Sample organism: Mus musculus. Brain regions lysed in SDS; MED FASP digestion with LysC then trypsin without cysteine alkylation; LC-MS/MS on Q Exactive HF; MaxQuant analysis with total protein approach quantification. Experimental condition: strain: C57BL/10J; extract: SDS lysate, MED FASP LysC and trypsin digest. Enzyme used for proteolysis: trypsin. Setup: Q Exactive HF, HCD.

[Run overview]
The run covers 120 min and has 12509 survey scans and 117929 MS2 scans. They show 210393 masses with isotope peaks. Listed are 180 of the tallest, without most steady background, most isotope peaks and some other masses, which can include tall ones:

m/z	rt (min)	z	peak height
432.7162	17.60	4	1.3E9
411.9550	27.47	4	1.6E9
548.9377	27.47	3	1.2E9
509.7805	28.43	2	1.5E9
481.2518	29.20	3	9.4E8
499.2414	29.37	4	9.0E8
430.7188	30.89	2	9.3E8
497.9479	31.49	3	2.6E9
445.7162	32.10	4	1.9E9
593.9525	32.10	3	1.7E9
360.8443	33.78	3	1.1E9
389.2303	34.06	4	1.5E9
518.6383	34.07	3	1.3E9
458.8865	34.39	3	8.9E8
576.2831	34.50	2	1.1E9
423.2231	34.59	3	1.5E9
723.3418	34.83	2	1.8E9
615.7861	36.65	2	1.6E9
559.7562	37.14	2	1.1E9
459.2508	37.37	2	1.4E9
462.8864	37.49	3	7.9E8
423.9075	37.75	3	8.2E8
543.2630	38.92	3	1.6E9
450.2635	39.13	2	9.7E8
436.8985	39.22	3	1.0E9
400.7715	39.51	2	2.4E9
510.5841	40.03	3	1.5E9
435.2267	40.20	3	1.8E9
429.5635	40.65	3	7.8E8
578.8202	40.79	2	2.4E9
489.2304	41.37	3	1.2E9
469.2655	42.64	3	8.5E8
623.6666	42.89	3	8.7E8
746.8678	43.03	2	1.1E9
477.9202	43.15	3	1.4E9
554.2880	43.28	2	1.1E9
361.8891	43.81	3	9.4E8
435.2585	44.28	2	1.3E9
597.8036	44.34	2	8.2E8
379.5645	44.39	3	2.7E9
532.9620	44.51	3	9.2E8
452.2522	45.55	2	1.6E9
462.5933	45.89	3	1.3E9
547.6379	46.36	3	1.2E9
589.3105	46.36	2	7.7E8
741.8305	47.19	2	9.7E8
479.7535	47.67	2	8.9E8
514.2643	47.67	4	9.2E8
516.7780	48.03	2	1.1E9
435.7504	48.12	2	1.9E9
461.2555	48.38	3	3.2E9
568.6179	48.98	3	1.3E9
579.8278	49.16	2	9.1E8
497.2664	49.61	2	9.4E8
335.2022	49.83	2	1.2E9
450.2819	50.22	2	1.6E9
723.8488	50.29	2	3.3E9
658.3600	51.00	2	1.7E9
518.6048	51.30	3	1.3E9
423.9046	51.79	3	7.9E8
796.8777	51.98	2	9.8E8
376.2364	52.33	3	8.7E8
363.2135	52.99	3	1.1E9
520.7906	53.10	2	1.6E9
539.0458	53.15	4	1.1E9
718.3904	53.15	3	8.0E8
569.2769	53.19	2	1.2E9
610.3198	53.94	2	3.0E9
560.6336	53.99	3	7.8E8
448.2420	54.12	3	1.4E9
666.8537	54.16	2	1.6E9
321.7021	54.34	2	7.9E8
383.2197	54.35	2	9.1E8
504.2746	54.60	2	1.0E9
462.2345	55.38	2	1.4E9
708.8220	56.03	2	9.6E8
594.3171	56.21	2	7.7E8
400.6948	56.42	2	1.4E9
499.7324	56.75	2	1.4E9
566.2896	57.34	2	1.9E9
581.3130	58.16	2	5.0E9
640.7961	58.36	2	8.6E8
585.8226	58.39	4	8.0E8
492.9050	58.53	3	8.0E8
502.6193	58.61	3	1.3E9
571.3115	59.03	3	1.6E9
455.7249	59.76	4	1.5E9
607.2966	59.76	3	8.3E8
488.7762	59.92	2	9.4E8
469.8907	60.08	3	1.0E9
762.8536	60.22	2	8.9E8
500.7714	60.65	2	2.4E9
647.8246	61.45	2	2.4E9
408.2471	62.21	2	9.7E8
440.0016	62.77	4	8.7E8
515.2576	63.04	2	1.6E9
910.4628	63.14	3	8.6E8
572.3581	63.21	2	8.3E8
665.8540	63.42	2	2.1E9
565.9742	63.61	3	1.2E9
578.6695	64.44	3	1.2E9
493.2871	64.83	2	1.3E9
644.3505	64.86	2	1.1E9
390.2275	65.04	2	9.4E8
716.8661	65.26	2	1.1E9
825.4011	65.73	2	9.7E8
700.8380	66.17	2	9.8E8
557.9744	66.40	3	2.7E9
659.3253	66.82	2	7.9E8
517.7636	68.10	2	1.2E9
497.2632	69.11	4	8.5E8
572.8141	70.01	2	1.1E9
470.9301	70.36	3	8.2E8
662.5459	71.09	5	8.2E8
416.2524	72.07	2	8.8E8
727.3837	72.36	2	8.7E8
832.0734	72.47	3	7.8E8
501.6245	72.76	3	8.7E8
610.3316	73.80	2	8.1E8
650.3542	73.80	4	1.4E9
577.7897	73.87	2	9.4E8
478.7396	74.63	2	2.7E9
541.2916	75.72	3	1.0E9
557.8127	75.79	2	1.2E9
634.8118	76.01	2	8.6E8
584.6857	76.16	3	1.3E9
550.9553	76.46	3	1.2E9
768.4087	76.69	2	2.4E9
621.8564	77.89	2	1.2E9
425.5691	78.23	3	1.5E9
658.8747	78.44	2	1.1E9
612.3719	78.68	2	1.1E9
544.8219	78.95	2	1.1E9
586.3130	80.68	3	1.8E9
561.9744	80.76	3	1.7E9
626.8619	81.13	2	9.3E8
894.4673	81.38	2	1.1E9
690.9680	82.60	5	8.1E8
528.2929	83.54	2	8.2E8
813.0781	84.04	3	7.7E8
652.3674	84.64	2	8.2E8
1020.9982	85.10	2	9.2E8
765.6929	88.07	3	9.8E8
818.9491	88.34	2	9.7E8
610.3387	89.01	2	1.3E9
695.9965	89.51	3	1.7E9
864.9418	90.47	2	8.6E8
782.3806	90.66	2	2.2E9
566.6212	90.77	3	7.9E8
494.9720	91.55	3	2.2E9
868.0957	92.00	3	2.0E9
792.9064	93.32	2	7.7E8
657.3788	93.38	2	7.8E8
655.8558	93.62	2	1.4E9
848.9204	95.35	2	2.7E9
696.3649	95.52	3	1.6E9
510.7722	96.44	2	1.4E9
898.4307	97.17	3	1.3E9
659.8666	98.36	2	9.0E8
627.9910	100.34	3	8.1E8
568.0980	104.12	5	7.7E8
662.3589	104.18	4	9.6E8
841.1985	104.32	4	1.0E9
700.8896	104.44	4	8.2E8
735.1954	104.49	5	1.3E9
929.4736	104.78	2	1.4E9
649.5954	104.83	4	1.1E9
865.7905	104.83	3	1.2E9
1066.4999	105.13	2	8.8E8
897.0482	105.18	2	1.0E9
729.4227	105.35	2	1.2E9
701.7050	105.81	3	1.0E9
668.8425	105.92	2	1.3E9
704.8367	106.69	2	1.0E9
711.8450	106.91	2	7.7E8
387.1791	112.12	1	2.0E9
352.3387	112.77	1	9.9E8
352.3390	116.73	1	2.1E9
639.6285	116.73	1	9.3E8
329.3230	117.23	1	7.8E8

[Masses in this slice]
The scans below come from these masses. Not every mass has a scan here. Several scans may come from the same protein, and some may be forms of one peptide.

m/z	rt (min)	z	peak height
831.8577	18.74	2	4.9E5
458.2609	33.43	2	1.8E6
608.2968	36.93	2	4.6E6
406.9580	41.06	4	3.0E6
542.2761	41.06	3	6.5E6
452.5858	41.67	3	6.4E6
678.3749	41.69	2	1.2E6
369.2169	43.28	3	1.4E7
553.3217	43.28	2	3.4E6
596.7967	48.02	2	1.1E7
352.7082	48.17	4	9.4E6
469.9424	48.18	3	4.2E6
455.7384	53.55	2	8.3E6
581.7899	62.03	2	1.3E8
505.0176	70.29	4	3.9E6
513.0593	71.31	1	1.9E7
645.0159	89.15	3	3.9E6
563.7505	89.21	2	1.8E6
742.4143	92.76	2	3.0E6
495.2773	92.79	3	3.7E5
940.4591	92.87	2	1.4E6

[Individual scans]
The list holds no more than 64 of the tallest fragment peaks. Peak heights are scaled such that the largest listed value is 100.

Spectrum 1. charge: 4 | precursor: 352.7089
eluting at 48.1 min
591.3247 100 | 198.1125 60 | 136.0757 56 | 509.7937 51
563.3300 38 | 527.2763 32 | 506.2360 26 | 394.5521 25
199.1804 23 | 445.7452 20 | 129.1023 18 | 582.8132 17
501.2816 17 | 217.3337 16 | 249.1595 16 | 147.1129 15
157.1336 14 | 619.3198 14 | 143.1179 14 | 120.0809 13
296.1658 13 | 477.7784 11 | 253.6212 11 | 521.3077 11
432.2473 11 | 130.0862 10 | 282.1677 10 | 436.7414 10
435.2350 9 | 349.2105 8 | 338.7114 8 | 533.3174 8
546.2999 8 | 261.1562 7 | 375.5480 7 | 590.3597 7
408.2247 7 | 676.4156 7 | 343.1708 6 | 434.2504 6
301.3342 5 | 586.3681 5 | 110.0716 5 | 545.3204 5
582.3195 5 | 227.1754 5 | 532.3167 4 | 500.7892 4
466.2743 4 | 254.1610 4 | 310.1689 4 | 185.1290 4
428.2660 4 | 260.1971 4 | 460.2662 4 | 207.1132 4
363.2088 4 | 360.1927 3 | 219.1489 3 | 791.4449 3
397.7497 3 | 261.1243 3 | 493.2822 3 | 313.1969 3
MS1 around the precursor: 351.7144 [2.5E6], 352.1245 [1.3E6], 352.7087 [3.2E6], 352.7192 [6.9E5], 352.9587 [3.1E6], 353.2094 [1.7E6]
Putative peptide: LLYARDIPRYK
Assignment confidence: 0.99
Interpreted peaks: y1 (147.1129) | y3 (466.2743) | y4 (563.3300) | y4++ (282.1677) | y5 (676.4156) | y5++ (338.7114) | y6 (791.4449) | y8++ (509.7937) | y9++ (591.3247) | y9+++ (394.5521) | y9++++ (296.1658) | y10+++ (432.2473) | b2 (227.1754) | y1-H2O (129.1023) | y1-NH3 (130.0862) | y4-H2O (545.3204) | y4-NH3 (546.2999) | y8-H2O++ (500.7892) | y8-NH3++ (501.2816) | y9-H2O++ (582.3195) | y9-NH3++ (582.8132) | a2 (199.1804) | int PR (254.1610) | int ARD (343.1708) | int YARD (506.2360) | Y immonium (136.0757)

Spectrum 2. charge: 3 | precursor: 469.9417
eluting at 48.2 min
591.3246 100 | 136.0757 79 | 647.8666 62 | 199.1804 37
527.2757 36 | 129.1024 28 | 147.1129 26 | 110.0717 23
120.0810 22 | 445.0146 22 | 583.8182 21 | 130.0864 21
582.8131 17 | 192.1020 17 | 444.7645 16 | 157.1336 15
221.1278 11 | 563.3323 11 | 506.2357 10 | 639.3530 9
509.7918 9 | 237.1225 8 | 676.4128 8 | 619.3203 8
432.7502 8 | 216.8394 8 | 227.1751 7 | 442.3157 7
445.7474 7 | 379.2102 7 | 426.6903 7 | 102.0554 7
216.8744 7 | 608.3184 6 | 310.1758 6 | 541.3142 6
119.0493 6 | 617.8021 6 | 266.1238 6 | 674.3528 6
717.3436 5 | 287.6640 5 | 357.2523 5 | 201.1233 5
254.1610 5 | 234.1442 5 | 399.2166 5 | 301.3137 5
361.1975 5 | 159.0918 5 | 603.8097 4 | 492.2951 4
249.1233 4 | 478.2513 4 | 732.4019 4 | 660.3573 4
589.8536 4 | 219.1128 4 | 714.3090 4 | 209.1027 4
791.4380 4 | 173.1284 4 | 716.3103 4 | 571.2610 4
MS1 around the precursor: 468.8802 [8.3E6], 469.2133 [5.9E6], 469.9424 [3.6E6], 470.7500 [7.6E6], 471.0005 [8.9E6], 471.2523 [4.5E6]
The same neutral mass as scan 1, at another charge and at about the same time. Shared peaks include scan 1's b2, y1, y4, y5, y6, y8++ and y9++.
Putative peptide: LLYARDIPRYK
Assignment confidence: 0.99
Interpreted peaks: y1 (147.1129) | y2 (310.1758) | y4 (563.3323) | y5 (676.4128) | y6 (791.4380) | y8++ (509.7918) | y9++ (591.3246) | y10++ (647.8666) | b2 (227.1751) | b6 (732.4019) | y1-H2O (129.1024) | y1-NH3 (130.0864) | y9-NH3++ (582.8131) | y10-NH3++ (639.3530) | b9-NH3++ (541.3142) | a2 (199.1804) | int PR (254.1610) | int YARD (506.2357) | Y immonium (136.0757)

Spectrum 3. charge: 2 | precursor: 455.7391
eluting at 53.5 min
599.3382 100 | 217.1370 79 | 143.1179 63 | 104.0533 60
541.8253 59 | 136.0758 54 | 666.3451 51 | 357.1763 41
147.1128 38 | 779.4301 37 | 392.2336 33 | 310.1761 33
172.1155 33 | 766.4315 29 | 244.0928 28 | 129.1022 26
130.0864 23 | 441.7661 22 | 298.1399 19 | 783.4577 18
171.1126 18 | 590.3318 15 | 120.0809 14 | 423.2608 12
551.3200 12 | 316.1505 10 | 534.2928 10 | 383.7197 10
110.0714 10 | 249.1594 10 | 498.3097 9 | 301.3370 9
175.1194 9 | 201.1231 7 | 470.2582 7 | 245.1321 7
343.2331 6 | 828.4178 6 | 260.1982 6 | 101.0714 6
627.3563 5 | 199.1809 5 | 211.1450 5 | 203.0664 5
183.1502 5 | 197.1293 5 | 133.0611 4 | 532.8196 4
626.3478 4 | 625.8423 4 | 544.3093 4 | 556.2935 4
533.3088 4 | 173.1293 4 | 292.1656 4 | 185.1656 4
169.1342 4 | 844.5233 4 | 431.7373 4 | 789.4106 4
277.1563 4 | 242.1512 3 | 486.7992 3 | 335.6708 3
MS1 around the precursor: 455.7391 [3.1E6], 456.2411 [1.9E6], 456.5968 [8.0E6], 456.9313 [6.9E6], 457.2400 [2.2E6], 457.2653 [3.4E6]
Putative peptide: MLDQLYK
Assignment confidence: 0.99
Interpreted peaks: y1 (147.1128) | y2 (310.1761) | y3 (423.2608) | y4 (551.3200) | y5 (666.3451) | y6 (779.4301) | b2 (245.1321) | y1-H2O (129.1022) | y1-NH3 (130.0864) | y2-H2O (292.1656) | y4-H2O (533.3088) | y4-NH3 (534.2928) | a2 (217.1370) | int LDQ (357.1763) | int LDQL (470.2582) | Q immonium (101.0714) | M immonium (104.0533) | Y immonium (136.0758)

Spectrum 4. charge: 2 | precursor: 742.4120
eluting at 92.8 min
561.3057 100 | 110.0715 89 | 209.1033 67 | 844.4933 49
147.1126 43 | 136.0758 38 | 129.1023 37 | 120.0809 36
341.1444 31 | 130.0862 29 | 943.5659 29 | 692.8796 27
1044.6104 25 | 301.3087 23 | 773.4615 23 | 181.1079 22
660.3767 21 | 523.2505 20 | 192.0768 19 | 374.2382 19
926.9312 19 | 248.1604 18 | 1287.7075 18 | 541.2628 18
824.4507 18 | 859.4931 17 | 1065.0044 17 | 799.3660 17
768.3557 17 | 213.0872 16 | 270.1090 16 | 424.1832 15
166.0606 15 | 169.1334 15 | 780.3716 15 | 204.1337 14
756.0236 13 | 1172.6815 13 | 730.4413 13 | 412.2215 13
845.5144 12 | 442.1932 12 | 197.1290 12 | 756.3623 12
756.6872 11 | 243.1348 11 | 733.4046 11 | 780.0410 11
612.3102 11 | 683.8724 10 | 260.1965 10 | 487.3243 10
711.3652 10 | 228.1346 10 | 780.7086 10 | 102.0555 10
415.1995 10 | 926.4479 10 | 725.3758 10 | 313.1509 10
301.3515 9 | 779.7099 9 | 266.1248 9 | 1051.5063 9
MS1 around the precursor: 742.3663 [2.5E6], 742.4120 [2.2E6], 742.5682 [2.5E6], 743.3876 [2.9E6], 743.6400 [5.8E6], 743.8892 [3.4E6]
Putative peptide: VPDGATVALVPCLTK
Assignment confidence: 0.99
Interpreted peaks: y1 (147.1126) | y2 (248.1604) | y5 (561.3057) | y6 (660.3767) | y7 (773.4615) | y8 (844.4933) | y9 (943.5659) | y10 (1044.6104) | y12 (1172.6815) | y13 (1287.7075) | y14++ (692.8796) | b2 (197.1290) | b6 (541.2628) | b8 (711.3652) | b9 (824.4507) | y1-H2O (129.1023) | y1-NH3 (130.0862) | y14-H2O++ (683.8724) | b6-H2O (523.2505) | a2 (169.1334) | precursor-H2O++ (733.4046) | int PDG (270.1090) | int PDGA (341.1444) | int PCLT (415.1995) | int PDGAT (442.1932)

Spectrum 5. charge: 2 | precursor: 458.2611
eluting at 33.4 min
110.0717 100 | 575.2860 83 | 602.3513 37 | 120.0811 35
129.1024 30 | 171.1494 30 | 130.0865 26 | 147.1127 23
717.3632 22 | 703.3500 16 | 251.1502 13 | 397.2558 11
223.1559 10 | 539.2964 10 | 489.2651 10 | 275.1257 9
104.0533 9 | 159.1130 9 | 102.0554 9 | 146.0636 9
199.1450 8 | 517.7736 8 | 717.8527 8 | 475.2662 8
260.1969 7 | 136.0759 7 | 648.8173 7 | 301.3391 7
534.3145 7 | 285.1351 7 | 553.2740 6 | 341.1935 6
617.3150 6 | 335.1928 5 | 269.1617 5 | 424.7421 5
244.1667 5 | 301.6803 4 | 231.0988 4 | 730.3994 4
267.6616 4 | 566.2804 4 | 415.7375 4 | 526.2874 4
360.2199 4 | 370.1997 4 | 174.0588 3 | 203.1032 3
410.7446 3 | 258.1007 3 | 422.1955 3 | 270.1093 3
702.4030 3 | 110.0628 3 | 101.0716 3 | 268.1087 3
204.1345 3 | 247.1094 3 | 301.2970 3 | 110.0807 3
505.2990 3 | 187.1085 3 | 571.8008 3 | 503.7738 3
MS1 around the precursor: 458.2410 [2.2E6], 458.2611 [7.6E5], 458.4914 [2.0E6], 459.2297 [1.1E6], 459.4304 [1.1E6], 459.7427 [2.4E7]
Putative peptide: VVDPGLTSK
Assignment confidence: 0.99
Interpreted peaks: y1 (147.1127) | y3 (335.1928) | y5 (505.2990) | y6 (602.3513) | y6++ (301.6803) | b2 (199.1450) | y1-H2O (129.1024) | y1-NH3 (130.0865) | a2 (171.1494)

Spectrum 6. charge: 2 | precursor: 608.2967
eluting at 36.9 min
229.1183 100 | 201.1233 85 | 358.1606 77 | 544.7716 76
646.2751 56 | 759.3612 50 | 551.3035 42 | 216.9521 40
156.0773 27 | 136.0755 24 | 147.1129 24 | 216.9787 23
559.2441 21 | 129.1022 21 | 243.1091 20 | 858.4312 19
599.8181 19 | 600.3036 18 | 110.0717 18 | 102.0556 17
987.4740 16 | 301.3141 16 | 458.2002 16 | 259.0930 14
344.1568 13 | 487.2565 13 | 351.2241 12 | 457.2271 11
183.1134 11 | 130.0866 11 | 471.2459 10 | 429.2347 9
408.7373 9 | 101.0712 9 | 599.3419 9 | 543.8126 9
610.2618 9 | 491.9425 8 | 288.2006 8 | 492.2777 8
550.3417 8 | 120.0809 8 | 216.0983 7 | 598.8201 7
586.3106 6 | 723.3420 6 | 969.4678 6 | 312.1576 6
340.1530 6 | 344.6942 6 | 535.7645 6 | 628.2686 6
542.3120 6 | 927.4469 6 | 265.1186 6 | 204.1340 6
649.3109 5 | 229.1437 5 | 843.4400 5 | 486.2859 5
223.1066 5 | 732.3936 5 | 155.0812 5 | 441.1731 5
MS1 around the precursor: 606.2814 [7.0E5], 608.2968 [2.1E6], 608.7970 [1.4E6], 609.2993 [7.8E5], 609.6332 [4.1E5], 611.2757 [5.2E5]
Putative peptide: VEEVLSTNTSH
Assignment confidence: 0.99
Interpreted peaks: y1 (156.0773) | y2 (243.1091) | y3 (344.1568) | y4 (458.2002) | y5 (559.2441) | y6 (646.2751) | y7 (759.3612) | y8 (858.4312) | y9 (987.4740) | b2 (229.1183) | b3 (358.1606) | b4 (457.2271) | y4-NH3 (441.1731) | y6-H2O (628.2686) | y9-H2O (969.4678) | b3-H2O (340.1530) | a2 (201.1233) | a4 (429.2347) | int TN (216.0983) | int EE (259.0930) | int EEVL (471.2459) | E immonium (102.0556) | H immonium (110.0717)

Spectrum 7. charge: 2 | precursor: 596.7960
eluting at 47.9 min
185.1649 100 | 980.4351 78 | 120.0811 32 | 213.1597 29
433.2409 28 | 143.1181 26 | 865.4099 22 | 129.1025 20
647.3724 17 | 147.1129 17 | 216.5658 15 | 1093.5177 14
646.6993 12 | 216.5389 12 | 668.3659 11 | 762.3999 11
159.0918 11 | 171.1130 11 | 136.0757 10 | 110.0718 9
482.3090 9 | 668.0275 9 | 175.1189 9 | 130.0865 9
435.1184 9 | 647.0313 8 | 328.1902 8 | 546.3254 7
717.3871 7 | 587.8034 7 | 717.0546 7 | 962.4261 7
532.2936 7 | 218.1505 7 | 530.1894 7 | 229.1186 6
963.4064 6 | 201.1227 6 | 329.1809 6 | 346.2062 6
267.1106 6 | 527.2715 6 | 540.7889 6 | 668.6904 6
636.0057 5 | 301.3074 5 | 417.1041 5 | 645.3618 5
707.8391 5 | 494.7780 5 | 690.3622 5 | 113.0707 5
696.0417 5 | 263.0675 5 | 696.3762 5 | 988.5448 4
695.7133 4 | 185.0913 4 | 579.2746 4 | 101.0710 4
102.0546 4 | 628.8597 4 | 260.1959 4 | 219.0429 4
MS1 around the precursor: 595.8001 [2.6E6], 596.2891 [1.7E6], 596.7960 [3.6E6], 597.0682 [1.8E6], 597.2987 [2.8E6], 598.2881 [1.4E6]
Putative peptide: VLDCDTISQAK
Assignment confidence: 0.99
Interpreted peaks: y1 (147.1129) | y2 (218.1505) | y3 (346.2062) | y4 (433.2409) | y5 (546.3254) | y6 (647.3724) | y7 (762.3999) | y8 (865.4099) | y9 (980.4351) | y10 (1093.5177) | b2 (213.1597) | b3 (328.1902) | y1-H2O (129.1025) | y1-NH3 (130.0865) | y2-NH3 (201.1227) | y3-NH3 (329.1809) | y9-H2O (962.4261) | y9-NH3 (963.4064) | a2 (185.1649) | int DC (219.0429) | int LD (229.1186) | int DCDT (435.1184) | Q immonium (101.0710)

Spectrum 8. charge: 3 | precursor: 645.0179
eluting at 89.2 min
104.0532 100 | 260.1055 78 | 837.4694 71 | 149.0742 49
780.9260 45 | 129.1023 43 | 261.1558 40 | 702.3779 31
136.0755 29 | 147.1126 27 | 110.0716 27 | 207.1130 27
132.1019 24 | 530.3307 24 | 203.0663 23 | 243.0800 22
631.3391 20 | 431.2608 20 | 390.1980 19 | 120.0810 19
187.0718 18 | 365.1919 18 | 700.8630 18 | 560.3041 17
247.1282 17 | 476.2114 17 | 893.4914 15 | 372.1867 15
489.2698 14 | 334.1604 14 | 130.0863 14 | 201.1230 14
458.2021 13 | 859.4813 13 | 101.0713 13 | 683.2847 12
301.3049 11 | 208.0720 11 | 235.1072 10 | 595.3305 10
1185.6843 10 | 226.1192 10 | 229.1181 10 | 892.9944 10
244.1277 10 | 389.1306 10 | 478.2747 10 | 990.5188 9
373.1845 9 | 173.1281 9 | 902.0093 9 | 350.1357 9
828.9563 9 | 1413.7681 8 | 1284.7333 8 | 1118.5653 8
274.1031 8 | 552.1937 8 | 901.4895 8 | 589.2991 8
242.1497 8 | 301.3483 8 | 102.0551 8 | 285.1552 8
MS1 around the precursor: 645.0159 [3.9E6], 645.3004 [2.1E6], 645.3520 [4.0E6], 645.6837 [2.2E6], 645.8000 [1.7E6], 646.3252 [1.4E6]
Putative peptide: MQLGYRLQQIAAAVENK
Assignment confidence: 0.99
Interpreted peaks: y1 (147.1126) | y2 (261.1558) | y3 (390.1980) | y4 (489.2698) | y5 (560.3041) | y6 (631.3391) | y7 (702.3779) | y14++ (780.9260) | y15++ (837.4694) | y16++ (901.4895) | b2 (260.1055) | b8 (990.5188) | b9 (1118.5653) | y1-H2O (129.1023) | y1-NH3 (130.0863) | y2-NH3 (244.1277) | y3-H2O (372.1867) | y15-NH3++ (828.9563) | y16-NH3++ (892.9944) | b2-NH3 (243.0800) | int VE-CO (201.1230) | int VE (229.1181) | int QL (242.1497) | Q immonium (101.0713) | E immonium (102.0551) | M immonium (104.0532) | Y immonium (136.0755) | y16-NH3++ isotope (893.4914)

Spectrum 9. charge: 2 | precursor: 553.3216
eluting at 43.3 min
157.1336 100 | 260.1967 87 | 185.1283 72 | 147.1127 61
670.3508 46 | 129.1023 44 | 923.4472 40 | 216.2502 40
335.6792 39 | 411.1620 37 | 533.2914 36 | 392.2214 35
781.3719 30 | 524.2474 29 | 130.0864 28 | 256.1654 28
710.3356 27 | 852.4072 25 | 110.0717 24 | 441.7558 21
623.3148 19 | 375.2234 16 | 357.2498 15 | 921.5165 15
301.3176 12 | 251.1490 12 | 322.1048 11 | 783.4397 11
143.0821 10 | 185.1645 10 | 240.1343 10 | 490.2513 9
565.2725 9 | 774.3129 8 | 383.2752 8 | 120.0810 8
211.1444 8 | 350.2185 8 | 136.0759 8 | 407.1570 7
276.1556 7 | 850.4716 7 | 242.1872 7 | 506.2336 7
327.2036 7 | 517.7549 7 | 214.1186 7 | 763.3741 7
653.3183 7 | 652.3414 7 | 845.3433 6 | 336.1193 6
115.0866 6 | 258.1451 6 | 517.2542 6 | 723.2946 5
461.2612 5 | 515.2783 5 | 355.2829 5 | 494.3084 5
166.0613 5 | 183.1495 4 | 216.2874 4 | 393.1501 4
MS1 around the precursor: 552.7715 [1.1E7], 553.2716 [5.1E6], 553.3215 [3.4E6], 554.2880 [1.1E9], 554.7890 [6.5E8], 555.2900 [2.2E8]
Putative peptide: ALANELHPIK
Assignment confidence: 0.99
Interpreted peaks: y1 (147.1127) | y2 (260.1967) | y3 (357.2498) | y4 (494.3084) | y7 (850.4716) | y8 (921.5165) | y8++ (461.2612) | b2 (185.1283) | b3 (256.1654) | y1-H2O (129.1023) | y1-NH3 (130.0864) | y2-H2O (242.1872) | a2 (157.1336) | H immonium (110.0717)
Further peaks fit a co-eluting peptide: ALAAAGYDVEK, charge 2, m/z 554.29; its peaks: y2 (276.1556) | b4 (327.2036) | y3 (375.2234) | y4 (490.2513) | y5 (653.3183) | y6 (710.3356) | y7 (781.3719) | y8 (852.4072) | y9 (923.4472)

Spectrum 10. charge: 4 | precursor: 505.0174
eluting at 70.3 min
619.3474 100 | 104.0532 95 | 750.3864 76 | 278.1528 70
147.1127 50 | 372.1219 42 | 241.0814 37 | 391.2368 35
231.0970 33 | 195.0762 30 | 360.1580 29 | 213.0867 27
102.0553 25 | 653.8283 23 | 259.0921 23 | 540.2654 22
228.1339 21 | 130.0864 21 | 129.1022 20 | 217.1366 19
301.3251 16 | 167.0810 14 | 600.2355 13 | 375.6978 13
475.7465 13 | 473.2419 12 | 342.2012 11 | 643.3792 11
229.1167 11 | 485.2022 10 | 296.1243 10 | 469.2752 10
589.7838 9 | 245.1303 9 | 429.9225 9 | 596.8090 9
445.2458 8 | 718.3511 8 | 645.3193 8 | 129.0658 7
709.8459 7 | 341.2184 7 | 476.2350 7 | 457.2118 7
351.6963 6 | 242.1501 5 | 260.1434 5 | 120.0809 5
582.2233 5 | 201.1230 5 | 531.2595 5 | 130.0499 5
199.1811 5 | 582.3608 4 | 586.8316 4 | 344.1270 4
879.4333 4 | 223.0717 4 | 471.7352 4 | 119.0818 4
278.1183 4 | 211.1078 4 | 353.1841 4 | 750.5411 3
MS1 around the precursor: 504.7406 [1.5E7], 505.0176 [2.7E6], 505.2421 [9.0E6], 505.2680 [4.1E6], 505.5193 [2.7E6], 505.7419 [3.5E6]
Putative peptide: VQIQLENLESSVRDRCK
Assignment confidence: 0.99
Interpreted peaks: y1 (147.1127) | y8++ (475.7465) | y9++ (540.2654) | y10++ (596.8090) | y11++ (653.8283) | y12++ (718.3511) | b2 (228.1339) | b3 (341.2184) | b4 (469.2752) | b5 (582.3608) | y1-H2O (129.1022) | y1-NH3 (130.0864) | y9-H2O++ (531.2595) | y11-NH3++ (645.3193) | b2-NH3 (211.1078) | E immonium (102.0553)
Further peaks fit a co-eluting peptide: EEMLDIMK, charge 2, m/z 504.74; its peaks: b2 (259.0921) | y2 (278.1528) | y3 (391.2368) | y5 (619.3474) | y6 (750.3864) | y7 (879.4333)

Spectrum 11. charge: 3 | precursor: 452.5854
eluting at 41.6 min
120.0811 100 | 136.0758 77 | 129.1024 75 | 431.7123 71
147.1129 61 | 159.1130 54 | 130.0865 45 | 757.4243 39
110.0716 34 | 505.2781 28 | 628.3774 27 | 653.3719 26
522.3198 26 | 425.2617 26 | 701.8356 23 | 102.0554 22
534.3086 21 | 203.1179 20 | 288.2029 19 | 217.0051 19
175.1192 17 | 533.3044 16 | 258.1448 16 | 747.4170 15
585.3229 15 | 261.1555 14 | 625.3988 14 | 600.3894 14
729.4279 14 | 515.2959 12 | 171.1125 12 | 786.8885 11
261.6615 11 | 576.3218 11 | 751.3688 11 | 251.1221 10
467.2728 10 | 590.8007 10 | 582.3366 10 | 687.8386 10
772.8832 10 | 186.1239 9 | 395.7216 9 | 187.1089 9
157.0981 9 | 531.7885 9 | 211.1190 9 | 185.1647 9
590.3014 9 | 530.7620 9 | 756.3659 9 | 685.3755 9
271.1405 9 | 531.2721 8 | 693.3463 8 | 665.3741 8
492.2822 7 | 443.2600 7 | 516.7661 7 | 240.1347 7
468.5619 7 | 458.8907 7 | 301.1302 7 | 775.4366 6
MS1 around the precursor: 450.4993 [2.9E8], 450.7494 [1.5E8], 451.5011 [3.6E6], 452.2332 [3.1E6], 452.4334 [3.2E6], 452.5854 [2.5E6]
Putative peptide: SVARPAAPTPFNK
Assignment confidence: 0.99
Interpreted peaks: y1 (147.1129) | y2 (261.1555) | y4 (505.2781) | y11++ (585.3229) | b2 (187.1089) | b3 (258.1448) | b6 (582.3366) | b7 (653.3719) | y1-H2O (129.1024) | y1-NH3 (130.0865) | y11-H2O++ (576.3218) | b3-H2O (240.1347) | a2 (159.1130) | F immonium (120.0811)

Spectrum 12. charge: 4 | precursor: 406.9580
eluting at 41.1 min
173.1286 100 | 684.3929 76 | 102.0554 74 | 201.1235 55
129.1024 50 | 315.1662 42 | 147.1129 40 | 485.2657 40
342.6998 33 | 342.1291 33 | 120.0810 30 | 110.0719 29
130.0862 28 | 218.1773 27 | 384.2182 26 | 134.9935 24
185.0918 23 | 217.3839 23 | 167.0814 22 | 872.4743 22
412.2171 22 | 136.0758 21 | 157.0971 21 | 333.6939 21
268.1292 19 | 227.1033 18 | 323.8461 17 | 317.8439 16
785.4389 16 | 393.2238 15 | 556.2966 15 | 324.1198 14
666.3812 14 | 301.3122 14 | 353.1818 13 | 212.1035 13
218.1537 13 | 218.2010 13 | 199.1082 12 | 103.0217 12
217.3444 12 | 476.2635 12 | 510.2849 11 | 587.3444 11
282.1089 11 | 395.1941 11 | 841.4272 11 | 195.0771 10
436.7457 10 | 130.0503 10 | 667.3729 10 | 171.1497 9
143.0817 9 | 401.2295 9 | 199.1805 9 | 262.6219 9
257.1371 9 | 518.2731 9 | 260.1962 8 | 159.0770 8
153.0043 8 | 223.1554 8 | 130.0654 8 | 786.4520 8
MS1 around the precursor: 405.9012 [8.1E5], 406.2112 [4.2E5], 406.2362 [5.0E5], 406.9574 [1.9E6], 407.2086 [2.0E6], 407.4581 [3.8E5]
Putative peptide: SLNPEDPSTPFRHK
Assignment confidence: 0.99
Interpreted peaks: y1 (147.1129) | y4 (587.3444) | y5 (684.3929) | y5++ (342.6998) | y6 (785.4389) | y6++ (393.2238) | y7 (872.4743) | y7++ (436.7457) | y8++ (485.2657) | y8+++ (323.8461) | b2 (201.1235) | b3 (315.1662) | b4 (412.2171) | y1-H2O (129.1024) | y1-NH3 (130.0862) | y5-NH3 (667.3729) | y6-H2O++ (384.2182) | y8-H2O++ (476.2635) | b4-NH3 (395.1941) | a2 (173.1286) | int PS-CO (157.0971) | int PS-H2O (167.0814) | int PS (185.0918) | int TP (199.1082) | int NP (212.1035) | int PE (227.1033) | int PED-H2O (324.1198) | int PED (342.1291) | int PFR (401.2295) | E immonium (102.0554) | H immonium (110.0719) | F immonium (120.0810)

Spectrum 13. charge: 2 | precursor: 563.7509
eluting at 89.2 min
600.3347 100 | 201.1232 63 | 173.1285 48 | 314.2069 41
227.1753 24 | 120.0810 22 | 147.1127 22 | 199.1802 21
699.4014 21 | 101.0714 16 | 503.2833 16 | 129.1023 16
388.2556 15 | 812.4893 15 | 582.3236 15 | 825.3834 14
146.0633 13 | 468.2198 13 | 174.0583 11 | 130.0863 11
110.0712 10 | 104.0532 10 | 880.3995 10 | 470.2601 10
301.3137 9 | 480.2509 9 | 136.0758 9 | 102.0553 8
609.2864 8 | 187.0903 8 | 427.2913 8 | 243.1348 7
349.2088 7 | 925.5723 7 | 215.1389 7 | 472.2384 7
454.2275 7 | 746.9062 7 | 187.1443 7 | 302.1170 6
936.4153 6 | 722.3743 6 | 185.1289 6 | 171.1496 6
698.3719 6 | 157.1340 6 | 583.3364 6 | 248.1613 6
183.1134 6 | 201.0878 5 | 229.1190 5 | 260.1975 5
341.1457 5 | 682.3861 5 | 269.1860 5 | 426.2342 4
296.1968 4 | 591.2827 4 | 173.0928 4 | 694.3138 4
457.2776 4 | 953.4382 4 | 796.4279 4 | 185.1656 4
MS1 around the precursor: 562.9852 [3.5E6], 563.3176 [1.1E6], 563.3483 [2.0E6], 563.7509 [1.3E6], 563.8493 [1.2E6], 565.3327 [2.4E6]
Putative peptide: [Acetyl]-MQCLEMTTK
Assignment confidence: 0.99
Interpreted peaks: y1 (147.1127) | y2 (248.1613) | y3 (349.2088) | y4 (480.2509) | y5 (609.2864) | y6 (722.3743) | y7 (825.3834) | y8 (953.4382) | b1 (174.0583) | b2 (302.1170) | y1-H2O (129.1023) | y1-NH3 (130.0863) | y5-H2O (591.2827) | y8-NH3 (936.4153) | y8-H2O++ (468.2198) | a1 (146.0633) | Q immonium (101.0714) | E immonium (102.0553) | M immonium (104.0532)

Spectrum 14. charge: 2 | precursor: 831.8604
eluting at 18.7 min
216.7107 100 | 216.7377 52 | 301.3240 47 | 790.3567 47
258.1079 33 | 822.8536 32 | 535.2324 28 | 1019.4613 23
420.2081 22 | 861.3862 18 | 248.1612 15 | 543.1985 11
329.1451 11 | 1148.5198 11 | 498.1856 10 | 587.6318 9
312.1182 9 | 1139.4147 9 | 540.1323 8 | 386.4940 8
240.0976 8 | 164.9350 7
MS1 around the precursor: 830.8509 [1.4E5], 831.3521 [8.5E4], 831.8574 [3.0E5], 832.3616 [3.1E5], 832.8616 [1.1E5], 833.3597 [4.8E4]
Putative peptide: QEAGEEGTAPSAN[Deamidated]GDTK
Assignment confidence: 0.99
Interpreted peaks: y2 (248.1612) | y4 (420.2081) | y5 (535.2324) | y8 (790.3567) | y9 (861.3862) | y11 (1019.4613) | b2 (258.1079) | b3 (329.1451) | b2-H2O (240.0976) | b3-NH3 (312.1182) | b5-NH3 (498.1856) | precursor-H2O++ (822.8536)

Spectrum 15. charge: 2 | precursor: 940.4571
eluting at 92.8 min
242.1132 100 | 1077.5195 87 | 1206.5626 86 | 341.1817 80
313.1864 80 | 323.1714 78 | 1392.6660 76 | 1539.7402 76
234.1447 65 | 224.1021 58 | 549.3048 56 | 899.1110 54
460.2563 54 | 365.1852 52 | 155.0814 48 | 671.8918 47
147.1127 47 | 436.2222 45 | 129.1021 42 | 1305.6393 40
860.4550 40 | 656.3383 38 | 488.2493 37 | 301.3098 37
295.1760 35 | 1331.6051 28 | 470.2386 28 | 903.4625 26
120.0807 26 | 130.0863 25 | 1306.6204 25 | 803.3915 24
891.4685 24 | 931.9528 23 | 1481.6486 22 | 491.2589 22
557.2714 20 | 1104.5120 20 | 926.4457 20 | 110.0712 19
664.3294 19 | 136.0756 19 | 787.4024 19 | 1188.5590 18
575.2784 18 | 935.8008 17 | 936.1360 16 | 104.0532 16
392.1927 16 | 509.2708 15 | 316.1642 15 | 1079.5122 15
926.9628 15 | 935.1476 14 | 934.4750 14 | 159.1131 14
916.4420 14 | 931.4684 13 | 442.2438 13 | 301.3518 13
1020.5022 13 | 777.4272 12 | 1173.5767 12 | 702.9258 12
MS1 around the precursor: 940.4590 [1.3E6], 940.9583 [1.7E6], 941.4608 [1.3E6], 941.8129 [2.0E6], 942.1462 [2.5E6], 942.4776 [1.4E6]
Putative peptide: PGSVFSVEGENLDLAMSK
Assignment confidence: 0.99
Interpreted peaks: y1 (147.1127) | y2 (234.1447) | y3 (365.1852) | y4 (436.2222) | y5 (549.3048) | y6 (664.3294) | y9 (1020.5022) | y10 (1077.5195) | y11 (1206.5626) | y12 (1305.6393) | y13 (1392.6660) | y14 (1539.7402) | b2 (155.0814) | b3 (242.1132) | b4 (341.1817) | b5 (488.2493) | b6 (575.2784) | b8 (803.3915) | b13 (1331.6051) | y1-H2O (129.1021) | y1-NH3 (130.0863) | y11-H2O (1188.5590) | b3-H2O (224.1021) | b4-H2O (323.1714) | b5-H2O (470.2386) | b6-H2O (557.2714) | b7-H2O (656.3383) | a4 (313.1864) | a5 (460.2563) | precursor-NH3++ (931.9528) | M immonium (104.0532) | F immonium (120.0807)

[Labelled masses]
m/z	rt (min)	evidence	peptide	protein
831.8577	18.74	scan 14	QEAGEEGTAPSAN[Deamidated]GDTK	Hmgn3 (or a close relative)
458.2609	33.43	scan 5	VVDPGLTSK	Ajm1
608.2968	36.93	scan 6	VEEVLSTNTSH	Hmgn3
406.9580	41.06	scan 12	SLNPEDPSTPFRHK	Plxnb1
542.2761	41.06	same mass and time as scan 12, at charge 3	SLNPEDPSTPFRHK	Plxnb1
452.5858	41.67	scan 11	SVARPAAPTPFNK	Ajm1
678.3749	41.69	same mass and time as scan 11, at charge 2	SVARPAAPTPFNK	Ajm1
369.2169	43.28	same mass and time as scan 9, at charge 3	ALANELHPIK	Ajm1
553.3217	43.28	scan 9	ALANELHPIK	Ajm1
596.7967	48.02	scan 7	VLDCDTISQAK	Plxnb1
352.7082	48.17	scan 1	LLYARDIPRYK	Plxnb1
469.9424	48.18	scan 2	LLYARDIPRYK	Plxnb1
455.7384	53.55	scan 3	MLDQLYK	Plxnb1
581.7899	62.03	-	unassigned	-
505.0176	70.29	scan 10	VQIQLENLESSVRDRCK	Plxnb1
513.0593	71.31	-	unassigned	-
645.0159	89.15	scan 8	MQLGYRLQQIAAAVENK	Plxnb1
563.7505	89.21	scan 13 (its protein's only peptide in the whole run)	[Acetyl]-MQCLEMTTK	Lrrc7 (rests on one peptide)
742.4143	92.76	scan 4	VPDGATVALVPCLTK	Plxnb1
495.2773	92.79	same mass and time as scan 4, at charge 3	VPDGATVALVPCLTK	Plxnb1
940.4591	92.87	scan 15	PGSVFSVEGENLDLAMSK	Plxnb1

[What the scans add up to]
- Scans 1, 2, 3, 4, 7, 8, 10, 12 and 15: 8 peptides of Plexin-B1 (Plxnb1, Q8CJH3). These scans cover residues 1366-1397, 1509-1525, 1755-1765, 1768-1774, 1825-1839, 2020-2030 and 2099-2115 of its 2119 residues.
- Scans 5, 9 and 11: 3 peptides of Apical junction component 1 homolog (Ajm1, A2AJA9). These scans cover residues 20-28, 35-47 and 141-150 of its 974 residues.
- Scans 6 and 14: 2 peptides of Isoform 3 of High mobility group nucleosome-binding domain-containing protein 3 (Hmgn3, Q9DCB1-3). These scans cover residues 68-95 of its 95 residues. 1 of the peptides could also come from a close relative.